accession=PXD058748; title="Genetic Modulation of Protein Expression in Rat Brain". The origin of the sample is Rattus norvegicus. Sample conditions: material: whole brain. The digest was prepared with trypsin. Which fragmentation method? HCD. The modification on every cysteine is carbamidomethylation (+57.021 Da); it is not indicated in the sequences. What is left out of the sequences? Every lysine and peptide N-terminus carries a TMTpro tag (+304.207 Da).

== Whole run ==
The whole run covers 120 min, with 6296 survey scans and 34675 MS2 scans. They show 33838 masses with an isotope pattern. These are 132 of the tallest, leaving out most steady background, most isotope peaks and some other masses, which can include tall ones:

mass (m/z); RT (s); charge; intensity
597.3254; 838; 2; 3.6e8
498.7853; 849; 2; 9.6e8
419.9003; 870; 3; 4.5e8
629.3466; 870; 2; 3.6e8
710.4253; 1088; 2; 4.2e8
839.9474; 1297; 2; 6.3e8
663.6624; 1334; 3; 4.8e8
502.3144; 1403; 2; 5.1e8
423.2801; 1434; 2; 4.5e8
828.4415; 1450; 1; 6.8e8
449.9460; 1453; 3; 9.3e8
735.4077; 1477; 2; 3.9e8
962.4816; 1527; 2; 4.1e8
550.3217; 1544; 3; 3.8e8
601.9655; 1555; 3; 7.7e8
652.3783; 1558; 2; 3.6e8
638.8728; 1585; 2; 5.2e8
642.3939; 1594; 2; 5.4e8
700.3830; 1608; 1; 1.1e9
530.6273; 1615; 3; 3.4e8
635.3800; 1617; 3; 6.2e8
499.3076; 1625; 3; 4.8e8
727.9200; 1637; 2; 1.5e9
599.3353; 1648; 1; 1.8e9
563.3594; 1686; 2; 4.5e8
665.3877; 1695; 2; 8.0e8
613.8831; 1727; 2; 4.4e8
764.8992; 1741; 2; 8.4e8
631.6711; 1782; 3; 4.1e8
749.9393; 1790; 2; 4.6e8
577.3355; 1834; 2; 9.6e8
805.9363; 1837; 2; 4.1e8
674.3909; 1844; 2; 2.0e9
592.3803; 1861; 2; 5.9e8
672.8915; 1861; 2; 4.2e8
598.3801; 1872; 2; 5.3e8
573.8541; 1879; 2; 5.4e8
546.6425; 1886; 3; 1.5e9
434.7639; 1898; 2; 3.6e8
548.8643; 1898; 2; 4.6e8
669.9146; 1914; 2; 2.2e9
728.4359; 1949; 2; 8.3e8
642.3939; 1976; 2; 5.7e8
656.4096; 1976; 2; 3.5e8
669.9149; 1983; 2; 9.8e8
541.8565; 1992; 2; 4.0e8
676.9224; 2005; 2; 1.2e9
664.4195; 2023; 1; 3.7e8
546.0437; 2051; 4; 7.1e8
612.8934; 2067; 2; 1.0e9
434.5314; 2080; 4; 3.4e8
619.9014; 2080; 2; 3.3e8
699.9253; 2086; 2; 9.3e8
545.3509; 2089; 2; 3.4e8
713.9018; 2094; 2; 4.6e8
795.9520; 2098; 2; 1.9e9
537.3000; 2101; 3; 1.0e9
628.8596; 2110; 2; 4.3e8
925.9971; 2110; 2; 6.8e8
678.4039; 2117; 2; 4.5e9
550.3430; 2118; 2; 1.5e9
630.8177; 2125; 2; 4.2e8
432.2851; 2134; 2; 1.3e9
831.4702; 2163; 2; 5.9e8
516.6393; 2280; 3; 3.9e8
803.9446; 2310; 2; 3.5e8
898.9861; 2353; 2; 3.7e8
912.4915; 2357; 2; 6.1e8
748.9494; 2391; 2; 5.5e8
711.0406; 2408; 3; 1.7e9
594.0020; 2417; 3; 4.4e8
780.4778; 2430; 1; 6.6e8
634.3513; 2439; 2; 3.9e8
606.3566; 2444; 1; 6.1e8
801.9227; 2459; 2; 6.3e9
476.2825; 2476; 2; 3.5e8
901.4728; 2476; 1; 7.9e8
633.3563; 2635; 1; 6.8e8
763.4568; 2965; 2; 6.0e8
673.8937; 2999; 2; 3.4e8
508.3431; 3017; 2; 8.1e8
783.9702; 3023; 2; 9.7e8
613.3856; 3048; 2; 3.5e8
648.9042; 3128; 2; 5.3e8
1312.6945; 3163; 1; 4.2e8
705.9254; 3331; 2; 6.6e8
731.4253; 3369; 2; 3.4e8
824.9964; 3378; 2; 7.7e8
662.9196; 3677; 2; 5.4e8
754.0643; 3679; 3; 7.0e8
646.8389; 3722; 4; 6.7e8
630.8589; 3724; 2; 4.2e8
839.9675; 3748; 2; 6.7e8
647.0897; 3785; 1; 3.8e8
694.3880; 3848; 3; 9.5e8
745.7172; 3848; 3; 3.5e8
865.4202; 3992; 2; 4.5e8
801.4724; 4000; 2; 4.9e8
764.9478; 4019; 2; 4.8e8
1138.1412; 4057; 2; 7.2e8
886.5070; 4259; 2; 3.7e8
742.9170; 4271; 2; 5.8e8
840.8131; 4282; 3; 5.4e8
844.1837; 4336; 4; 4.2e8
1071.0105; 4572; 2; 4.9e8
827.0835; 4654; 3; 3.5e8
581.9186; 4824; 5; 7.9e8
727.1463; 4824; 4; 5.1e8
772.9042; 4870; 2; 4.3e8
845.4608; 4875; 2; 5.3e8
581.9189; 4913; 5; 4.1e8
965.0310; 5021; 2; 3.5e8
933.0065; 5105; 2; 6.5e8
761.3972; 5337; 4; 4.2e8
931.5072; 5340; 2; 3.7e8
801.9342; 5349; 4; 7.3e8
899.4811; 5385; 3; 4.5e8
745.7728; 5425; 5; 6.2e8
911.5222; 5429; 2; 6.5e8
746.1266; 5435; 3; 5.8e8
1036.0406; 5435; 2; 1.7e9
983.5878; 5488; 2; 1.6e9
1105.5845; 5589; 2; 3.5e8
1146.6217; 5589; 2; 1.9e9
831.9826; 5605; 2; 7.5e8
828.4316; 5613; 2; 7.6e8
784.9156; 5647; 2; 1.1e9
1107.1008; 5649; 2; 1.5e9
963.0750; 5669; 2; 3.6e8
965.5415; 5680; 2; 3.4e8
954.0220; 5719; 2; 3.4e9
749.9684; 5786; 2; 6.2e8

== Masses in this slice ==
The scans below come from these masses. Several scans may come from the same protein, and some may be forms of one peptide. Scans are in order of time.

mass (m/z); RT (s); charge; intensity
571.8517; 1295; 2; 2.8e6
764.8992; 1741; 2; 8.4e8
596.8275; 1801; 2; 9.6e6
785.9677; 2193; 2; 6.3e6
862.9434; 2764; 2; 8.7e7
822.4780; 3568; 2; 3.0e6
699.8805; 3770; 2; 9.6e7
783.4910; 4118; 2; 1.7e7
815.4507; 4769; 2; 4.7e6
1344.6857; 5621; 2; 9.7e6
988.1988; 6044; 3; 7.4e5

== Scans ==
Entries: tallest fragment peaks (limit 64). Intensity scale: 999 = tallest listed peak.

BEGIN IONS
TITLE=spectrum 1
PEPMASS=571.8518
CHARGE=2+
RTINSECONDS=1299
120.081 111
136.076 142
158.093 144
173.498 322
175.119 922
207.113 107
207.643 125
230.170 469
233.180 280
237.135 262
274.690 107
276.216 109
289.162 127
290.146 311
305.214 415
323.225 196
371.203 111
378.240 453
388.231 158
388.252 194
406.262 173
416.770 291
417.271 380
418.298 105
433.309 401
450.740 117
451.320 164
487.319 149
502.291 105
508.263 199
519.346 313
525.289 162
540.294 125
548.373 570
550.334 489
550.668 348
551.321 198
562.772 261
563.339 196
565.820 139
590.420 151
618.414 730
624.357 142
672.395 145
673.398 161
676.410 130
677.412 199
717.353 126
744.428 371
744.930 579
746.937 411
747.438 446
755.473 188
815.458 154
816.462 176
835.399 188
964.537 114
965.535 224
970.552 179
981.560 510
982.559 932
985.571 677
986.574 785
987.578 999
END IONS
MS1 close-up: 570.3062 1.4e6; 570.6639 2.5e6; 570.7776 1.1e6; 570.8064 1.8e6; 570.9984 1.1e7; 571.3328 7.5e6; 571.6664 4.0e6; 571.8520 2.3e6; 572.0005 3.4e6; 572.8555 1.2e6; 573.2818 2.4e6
Peptide: TLVHVNR, very strong, 99%
Protein: Bifunctional glutamate/proline--tRNA ligase (Eprs1, A0A8I6GJ92)
Peak assignments: [(175.12, "y1"), (618.41, "b3"), (378.24, "b4++"), (305.21, "intact tag"), (519.35, "b2"), (508.26, "y4-NH3"), (563.34, "precursor-NH3++"), (755.47, "b4"), (406.26, "b1"), (525.29, "y4"), (388.23, "y3"), (590.42, "a3"), (158.09, "y1-NH3"), (624.36, "y5"), (289.16, "y2"), (371.20, "y3-NH3")]

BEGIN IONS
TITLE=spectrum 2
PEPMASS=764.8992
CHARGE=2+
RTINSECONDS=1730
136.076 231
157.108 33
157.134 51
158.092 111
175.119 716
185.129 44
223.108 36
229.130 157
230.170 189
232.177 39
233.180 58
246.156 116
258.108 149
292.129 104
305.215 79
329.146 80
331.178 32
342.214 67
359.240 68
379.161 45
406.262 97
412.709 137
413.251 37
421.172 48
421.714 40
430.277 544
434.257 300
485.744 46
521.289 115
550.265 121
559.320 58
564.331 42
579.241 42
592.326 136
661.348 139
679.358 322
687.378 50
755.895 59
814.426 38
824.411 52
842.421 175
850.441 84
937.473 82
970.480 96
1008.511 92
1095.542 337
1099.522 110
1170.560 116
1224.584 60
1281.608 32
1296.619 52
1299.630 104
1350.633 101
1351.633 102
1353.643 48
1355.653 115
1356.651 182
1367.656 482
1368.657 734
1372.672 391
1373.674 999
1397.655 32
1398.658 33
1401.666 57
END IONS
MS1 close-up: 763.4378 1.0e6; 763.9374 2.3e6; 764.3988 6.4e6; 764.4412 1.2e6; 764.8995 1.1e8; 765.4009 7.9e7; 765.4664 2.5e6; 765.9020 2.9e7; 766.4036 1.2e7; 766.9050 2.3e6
Peptide: ESASYQEALAR, very strong, 99%
Protein: Glial fibrillary acidic protein (Gfap, P47819)
Peak assignments: [(175.12, "y1"), (430.28, "y4"), (1095.54, "y10"), (679.36, "b4"), (434.26, "b1"), (136.08, "immonium Y"), (842.42, "b5"), (229.13, "y2-NH3"), (258.11, "QE internal"), (661.35, "b4-H2O"), (592.33, "b3"), (246.16, "y2"), (1170.56, "b8"), (521.29, "b2"), (158.09, "y1-NH3"), (1099.52, "b7"), (292.13, "YQ internal"), (406.26, "a1"), (970.48, "b6"), (1008.51, "y9"), (850.44, "y7"), (937.47, "y8"), (329.15, "QEA internal"), (305.22, "intact tag"), (359.24, "y3"), (342.21, "y3-NH3"), (755.90, "precursor-H2O++"), (559.32, "y5"), (824.41, "b5-H2O"), (157.13, "AL-CO internal"), (687.38, "y6"), (421.17, "YQE internal"), (379.16, "SYQ internal"), (185.13, "AL internal"), (564.33, "a3"), (814.43, "a5"), (413.25, "y4-NH3"), (157.11, "y1-H2O")]

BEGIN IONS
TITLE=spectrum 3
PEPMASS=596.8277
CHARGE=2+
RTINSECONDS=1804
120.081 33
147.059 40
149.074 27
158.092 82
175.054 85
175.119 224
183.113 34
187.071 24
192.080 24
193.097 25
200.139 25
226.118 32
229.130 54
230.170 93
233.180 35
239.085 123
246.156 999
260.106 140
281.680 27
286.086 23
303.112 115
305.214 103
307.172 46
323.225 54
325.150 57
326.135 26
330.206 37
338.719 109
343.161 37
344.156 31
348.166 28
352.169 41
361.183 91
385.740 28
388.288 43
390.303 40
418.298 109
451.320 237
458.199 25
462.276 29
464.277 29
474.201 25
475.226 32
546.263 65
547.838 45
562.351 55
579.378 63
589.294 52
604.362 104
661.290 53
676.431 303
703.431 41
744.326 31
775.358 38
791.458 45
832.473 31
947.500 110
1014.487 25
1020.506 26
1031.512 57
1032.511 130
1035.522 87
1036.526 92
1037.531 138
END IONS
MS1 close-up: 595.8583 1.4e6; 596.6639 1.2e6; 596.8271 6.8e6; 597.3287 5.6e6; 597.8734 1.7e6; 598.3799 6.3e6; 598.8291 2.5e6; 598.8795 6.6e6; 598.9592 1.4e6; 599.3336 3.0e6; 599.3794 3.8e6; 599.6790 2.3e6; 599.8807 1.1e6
Peptide: LGEVEDAR, very strong, 99%
Protein: Rhomboid domain containing 2 (Rhbdd2, D3ZQG3)
Peak assignments: [(246.16, "y2"), (175.12, "y1"), (947.50, "b6"), (418.30, "b1"), (604.36, "b3"), (305.21, "intact tag"), (361.18, "y3"), (158.09, "y1-NH3"), (229.13, "y2-NH3"), (589.29, "y5"), (703.43, "b4"), (390.30, "a1"), (775.36, "y7"), (832.47, "b5"), (344.16, "y3-NH3")]

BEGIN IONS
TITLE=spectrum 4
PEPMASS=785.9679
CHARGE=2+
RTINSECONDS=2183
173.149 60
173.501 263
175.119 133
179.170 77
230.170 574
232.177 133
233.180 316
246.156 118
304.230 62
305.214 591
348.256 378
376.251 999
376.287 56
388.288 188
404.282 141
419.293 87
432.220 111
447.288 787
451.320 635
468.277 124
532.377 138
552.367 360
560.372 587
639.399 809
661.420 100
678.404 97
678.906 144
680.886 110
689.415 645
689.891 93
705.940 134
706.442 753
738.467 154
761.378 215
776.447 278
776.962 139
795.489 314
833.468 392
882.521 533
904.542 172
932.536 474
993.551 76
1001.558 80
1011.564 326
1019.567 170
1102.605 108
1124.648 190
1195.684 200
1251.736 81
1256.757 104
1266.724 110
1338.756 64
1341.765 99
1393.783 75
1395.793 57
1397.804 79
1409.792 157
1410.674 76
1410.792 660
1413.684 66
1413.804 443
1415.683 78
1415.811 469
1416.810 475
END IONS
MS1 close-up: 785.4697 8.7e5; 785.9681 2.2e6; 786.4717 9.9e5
Peptide: AALESGVSTK, very strong, 99%
Protein: MAGUK p55 subfamily member 2 (Mpp2, D3ZAA9)
Peak assignments: [(376.25, "b1"), (639.40, "y3"), (447.29, "b2"), (689.42, "b4"), (451.32, "y1"), (305.21, "intact tag"), (560.37, "b3"), (882.52, "y6"), (932.54, "b7"), (833.47, "b6"), (348.26, "a1"), (552.37, "y2"), (1011.56, "y7"), (795.49, "y5"), (776.45, "b5"), (1195.68, "y9"), (1124.65, "y8"), (904.54, "a7"), (1019.57, "b8"), (738.47, "y4"), (776.96, "precursor-H2O++"), (532.38, "a3"), (1102.61, "b9-H2O"), (661.42, "a4"), (419.29, "a2"), (1001.56, "b8-H2O"), (993.55, "y7-H2O")]

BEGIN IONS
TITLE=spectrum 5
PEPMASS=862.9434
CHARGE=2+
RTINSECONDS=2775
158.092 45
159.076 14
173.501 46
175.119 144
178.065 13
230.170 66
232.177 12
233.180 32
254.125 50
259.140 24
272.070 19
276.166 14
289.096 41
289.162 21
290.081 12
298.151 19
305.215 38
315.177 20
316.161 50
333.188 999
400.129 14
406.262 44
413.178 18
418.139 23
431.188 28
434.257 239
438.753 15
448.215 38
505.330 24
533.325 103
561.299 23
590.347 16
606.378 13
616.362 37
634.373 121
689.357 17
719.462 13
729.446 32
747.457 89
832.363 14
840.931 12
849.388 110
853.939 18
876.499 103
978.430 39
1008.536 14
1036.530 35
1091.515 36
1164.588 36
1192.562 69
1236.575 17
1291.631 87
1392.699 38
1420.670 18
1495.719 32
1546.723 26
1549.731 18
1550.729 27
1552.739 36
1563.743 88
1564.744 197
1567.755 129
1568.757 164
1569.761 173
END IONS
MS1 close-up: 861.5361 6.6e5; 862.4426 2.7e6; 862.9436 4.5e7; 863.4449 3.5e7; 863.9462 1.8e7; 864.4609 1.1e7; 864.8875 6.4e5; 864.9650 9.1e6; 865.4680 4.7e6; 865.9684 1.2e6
Peptide: EVTIECQIDGTR, very strong, 99%
Protein: Sodium/potassium-transporting ATPase subunit beta-3 (Atp1b3, Q63377)
Peak assignments: [(333.19, "y3"), (434.26, "b1"), (175.12, "y1"), (634.37, "b3"), (849.39, "y7"), (533.33, "b2"), (876.50, "b5"), (747.46, "b4"), (1291.63, "y11"), (1192.56, "y10"), (316.16, "y3-NH3"), (158.09, "y1-NH3"), (406.26, "a1"), (289.10, "CQ internal"), (978.43, "y8"), (1392.70, "b9"), (305.22, "intact tag"), (448.22, "y4"), (616.36, "b3-H2O"), (1164.59, "b7"), (1091.52, "y9"), (1036.53, "b6"), (729.45, "b4-H2O"), (431.19, "y4-NH3"), (259.14, "y2-NH3"), (505.33, "a2"), (418.14, "ECQ internal"), (561.30, "y5"), (315.18, "y3-H2O"), (272.07, "EC-H2O internal"), (853.94, "precursor-H2O++"), (689.36, "y6"), (159.08, "GT internal"), (400.13, "ECQ-H2O internal"), (832.36, "y7-NH3"), (276.17, "y2"), (1008.54, "a6"), (606.38, "a3"), (719.46, "a4"), (290.08, "EC internal")]

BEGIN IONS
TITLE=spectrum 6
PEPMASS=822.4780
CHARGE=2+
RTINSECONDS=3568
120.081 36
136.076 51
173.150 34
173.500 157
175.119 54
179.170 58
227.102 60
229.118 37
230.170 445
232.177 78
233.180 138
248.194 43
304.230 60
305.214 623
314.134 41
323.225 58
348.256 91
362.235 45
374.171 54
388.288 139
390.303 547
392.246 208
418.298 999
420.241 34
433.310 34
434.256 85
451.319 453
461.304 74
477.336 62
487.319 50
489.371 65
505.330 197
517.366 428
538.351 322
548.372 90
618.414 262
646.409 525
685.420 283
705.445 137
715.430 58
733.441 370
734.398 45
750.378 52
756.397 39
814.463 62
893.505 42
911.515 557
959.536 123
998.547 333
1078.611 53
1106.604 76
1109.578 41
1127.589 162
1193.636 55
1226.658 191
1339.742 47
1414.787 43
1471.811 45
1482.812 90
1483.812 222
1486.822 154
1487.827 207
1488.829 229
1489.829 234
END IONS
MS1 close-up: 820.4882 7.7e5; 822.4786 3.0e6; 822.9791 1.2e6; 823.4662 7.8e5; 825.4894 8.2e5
Peptide: IVESPEFSK, very strong, 99%
Protein: SEC23-interacting protein (Sec23ip, A6IA18)
Peak assignments: [(418.30, "b1"), (305.21, "intact tag"), (911.52, "y5"), (390.30, "a1"), (646.41, "b3"), (451.32, "y1"), (517.37, "b2"), (733.44, "b4"), (998.55, "y6"), (538.35, "y2"), (685.42, "y3"), (618.41, "a3"), (1226.66, "y8"), (1127.59, "y7"), (705.45, "a4"), (959.54, "b6"), (1106.60, "b7"), (489.37, "a2"), (814.46, "y4"), (227.10, "PE internal"), (715.43, "b4-H2O"), (1193.64, "b8"), (374.17, "PEF internal"), (1078.61, "a7"), (893.51, "y5-H2O"), (314.13, "ESP internal"), (1109.58, "y7-H2O"), (229.12, "VE internal"), (120.08, "immonium F"), (433.31, "y1-H2O")]

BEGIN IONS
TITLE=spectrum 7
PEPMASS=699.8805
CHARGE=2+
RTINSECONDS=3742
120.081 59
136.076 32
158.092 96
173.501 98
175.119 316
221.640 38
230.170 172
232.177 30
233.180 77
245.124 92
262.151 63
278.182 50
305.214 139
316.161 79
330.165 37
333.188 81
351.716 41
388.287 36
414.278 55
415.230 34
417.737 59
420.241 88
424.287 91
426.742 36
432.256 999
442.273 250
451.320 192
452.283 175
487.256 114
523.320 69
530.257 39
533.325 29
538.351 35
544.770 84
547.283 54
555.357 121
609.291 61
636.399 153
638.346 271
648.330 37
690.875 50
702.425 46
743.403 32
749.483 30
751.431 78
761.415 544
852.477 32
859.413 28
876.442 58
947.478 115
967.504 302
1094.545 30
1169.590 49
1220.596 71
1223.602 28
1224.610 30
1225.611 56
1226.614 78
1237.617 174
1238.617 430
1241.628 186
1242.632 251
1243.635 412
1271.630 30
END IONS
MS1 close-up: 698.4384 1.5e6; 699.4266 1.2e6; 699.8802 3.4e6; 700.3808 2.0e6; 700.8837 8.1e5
Peptide: FADLTDVASR, very strong, 99%
Protein: Glial fibrillary acidic protein (Gfap, P47819)
Peak assignments: [(432.26, "y4"), (761.42, "y7"), (175.12, "y1"), (967.50, "b6"), (638.35, "b3"), (452.28, "b1"), (305.21, "intact tag"), (947.48, "y9"), (158.09, "y1-NH3"), (245.12, "y2-NH3"), (424.29, "a1"), (333.19, "y3"), (316.16, "y3-NH3"), (751.43, "b4"), (523.32, "b2"), (262.15, "y2"), (120.08, "immonium F"), (876.44, "y8"), (547.28, "y5"), (690.88, "precursor-H2O++"), (530.26, "y5-NH3"), (330.17, "DLT internal"), (648.33, "y6"), (415.23, "y4-NH3"), (852.48, "b5"), (743.40, "y7-H2O"), (859.41, "y8-NH3")]

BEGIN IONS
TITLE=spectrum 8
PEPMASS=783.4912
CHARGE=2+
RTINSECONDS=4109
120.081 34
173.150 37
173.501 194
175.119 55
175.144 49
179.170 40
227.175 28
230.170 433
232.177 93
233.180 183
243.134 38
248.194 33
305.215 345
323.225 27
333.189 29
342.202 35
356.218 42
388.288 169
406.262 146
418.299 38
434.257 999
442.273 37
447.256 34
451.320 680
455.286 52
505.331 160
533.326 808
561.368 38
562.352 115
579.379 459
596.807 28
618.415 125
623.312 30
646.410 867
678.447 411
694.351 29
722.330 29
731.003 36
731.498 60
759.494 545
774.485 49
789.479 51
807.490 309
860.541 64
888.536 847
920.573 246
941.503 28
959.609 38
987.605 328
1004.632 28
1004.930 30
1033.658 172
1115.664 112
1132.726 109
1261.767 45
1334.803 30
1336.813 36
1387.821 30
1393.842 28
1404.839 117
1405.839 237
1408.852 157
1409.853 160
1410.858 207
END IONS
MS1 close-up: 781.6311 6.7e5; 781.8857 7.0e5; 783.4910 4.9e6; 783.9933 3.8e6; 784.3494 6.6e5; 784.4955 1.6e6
Peptide: EVLLEVQK, very strong, 99%
Protein: Isoform 2 of Protein kinase C and casein kinase substrate in neurons 2 protein (Pacsin2, Q9QY17-2) (or a close relative)
Peak assignments: [(434.26, "b1"), (646.41, "b3"), (888.54, "b5"), (533.33, "b2"), (451.32, "y1"), (759.49, "b4"), (579.38, "y2"), (678.45, "y3"), (305.22, "intact tag"), (987.61, "b6"), (807.49, "y4"), (920.57, "y5"), (1033.66, "y6"), (505.33, "a2"), (406.26, "a1"), (618.42, "a3"), (562.35, "y2-NH3"), (1115.66, "b7"), (1132.73, "y7"), (860.54, "a5"), (731.50, "a4"), (455.29, "VLLE internal"), (789.48, "y4-H2O"), (774.49, "precursor-H2O++"), (356.22, "LLE internal"), (561.37, "y2-H2O"), (243.13, "LE internal"), (959.61, "a6"), (342.20, "LEV internal"), (227.18, "LL internal")]

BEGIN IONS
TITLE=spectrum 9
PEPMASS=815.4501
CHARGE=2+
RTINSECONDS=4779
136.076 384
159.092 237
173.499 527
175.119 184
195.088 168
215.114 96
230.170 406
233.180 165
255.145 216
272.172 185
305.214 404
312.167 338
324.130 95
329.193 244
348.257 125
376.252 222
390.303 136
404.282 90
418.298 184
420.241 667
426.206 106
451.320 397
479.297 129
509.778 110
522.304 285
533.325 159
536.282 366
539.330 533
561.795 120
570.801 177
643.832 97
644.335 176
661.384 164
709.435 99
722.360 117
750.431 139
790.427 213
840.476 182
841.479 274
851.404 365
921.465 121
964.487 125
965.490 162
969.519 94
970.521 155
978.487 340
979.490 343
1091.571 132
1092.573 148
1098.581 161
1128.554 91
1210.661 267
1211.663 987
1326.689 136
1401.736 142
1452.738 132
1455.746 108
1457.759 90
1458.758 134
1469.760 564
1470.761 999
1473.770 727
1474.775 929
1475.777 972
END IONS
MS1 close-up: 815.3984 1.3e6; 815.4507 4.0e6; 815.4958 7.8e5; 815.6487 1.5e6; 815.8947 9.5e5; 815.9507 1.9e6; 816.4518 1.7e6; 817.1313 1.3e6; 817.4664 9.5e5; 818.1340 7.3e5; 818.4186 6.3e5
Peptide: DLQEMGIPLGPR, very strong, 99%
Protein: a variant or close relative of SEC23-interacting protein (Sec23ip, A6IA18)
Peak assignments: [(420.24, "b1"), (539.33, "y5"), (305.21, "intact tag"), (979.49, "b6 isotope"), (978.49, "b6"), (312.17, "y3-NH3"), (522.30, "y5-NH3"), (1210.66, "y11"), (329.19, "y3"), (255.15, "y2-NH3"), (790.43, "b4"), (272.17, "y2"), (175.12, "y1"), (840.48, "y8"), (661.38, "b3"), (533.33, "b2"), (1092.57, "b7 isotope"), (1091.57, "b7"), (921.47, "b5"), (709.44, "y7"), (969.52, "y9")]

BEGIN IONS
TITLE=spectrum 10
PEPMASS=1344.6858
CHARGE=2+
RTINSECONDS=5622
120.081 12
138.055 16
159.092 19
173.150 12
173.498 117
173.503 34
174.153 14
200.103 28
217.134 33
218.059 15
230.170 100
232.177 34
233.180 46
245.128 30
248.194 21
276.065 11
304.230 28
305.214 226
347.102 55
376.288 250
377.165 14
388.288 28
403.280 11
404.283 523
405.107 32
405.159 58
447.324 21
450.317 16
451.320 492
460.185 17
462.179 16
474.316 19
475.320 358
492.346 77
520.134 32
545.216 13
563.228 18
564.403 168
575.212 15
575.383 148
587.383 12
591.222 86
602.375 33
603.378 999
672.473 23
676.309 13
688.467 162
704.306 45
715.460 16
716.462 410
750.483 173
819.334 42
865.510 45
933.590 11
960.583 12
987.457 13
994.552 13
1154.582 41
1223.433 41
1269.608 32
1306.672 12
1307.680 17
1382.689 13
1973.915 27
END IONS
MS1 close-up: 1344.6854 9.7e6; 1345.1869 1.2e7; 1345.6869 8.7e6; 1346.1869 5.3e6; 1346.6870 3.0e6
Peptide: VAQIPFCGEIDCEDWIK, very strong, 99%
Protein: Bifunctional glutamate/proline--tRNA ligase (Eprs1, A0A8I6GJ92)
Peak assignments: [(603.38, "b3"), (404.28, "b1"), (451.32, "y1"), (716.46, "b4"), (475.32, "b2"), (376.29, "a1"), (305.21, "intact tag"), (750.48, "y3"), (564.40, "y2"), (688.47, "a4"), (575.38, "a3"), (591.22, "PFCGE internal"), (405.16, "PFC internal"), (347.10, "CGE internal"), (865.51, "y4"), (704.31, "PFCGEI internal"), (1154.58, "y6"), (217.13, "PF-CO internal"), (1269.61, "y7"), (520.13, "DCED internal"), (405.11, "DCE internal"), (245.13, "PF internal"), (200.10, "AQ internal"), (447.32, "a2"), (159.09, "immonium W"), (460.19, "CGEI internal"), (1307.68, "b9 isotope"), (462.18, "PFCG internal"), (218.06, "CG internal"), (1382.69, "y8"), (994.55, "y5"), (960.58, "b6"), (1306.67, "b9"), (120.08, "immonium F"), (276.07, "DC internal")]

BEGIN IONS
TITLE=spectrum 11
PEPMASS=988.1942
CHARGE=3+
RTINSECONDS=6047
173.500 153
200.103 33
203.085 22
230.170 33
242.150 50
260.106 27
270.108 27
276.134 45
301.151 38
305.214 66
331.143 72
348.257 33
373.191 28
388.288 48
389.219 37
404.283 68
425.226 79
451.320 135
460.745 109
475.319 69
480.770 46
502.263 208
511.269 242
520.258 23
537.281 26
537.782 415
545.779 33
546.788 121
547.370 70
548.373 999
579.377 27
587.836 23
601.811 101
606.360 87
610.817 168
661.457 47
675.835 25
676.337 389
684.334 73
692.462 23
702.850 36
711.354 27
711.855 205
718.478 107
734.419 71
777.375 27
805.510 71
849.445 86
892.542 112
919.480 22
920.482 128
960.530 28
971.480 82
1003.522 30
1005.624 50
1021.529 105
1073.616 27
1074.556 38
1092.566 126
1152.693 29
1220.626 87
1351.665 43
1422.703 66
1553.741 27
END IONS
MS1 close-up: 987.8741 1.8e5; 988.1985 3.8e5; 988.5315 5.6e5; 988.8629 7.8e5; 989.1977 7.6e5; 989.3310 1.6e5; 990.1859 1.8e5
Peptide: VAMQDATAQMAM(+15.99)LQFISSGLPK, very strong, 99%
Protein: Aconitate hydratase, mitochondrial (Aco2, Q9ER34)
Peak assignments: [(548.37, "y2"), (451.32, "y1"), (920.48, "b6"), (1092.57, "b8"), (892.54, "y6"), (718.48, "y4"), (1021.53, "b7"), (606.36, "b3"), (1220.63, "b9"), (849.45, "b5"), (331.14, "AMQ internal"), (734.42, "b4"), (805.51, "y5"), (475.32, "b2"), (404.28, "b1"), (305.21, "intact tag"), (1422.70, "b11"), (242.15, "LQ internal"), (1005.62, "y7"), (661.46, "y3"), (276.13, "QF internal"), (1351.67, "b10"), (301.15, "TAQ internal"), (1074.56, "b8-H2O"), (389.22, "LQF internal"), (200.10, "AQ internal"), (1003.52, "b7-H2O"), (1152.69, "y8"), (260.11, "MQ internal"), (203.09, "AM internal")]

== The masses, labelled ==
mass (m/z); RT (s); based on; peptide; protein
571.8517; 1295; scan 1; TLVHVNR; Eprs1
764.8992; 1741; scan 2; ESASYQEALAR; Gfap
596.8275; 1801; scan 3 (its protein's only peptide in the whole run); LGEVEDAR; Rhbdd2 (rests on one peptide)
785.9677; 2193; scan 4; AALESGVSTK; Mpp2
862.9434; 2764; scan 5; EVTIECQIDGTR; Atp1b3
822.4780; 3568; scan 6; IVESPEFSK; Sec23ip
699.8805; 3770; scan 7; FADLTDVASR; Gfap
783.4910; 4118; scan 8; EVLLEVQK; Pacsin2 (or a close relative)
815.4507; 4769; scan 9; DLQEMGIPLGPR; a variant or close relative of Sec23ip
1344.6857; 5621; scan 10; VAQIPFCGEIDCEDWIK; Eprs1
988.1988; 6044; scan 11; VAMQDATAQMAM(+15.99)LQFISSGLPK; Aco2

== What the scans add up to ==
- Scans 1 and 10: 2 peptides of Bifunctional glutamate/proline--tRNA ligase (Eprs1, A0A8I6GJ92). These scans cover residues 143-149 and 1449-1465 of its 1519 residues.
- Scans 2 and 7: 2 peptides of Glial fibrillary acidic protein (Gfap, P47819). These scans cover residues 259-268 and 318-328 of its 430 residues.
- Scans 6 and 9: 2 peptides of SEC23-interacting protein (Sec23ip, A6IA18) or of its close relatives.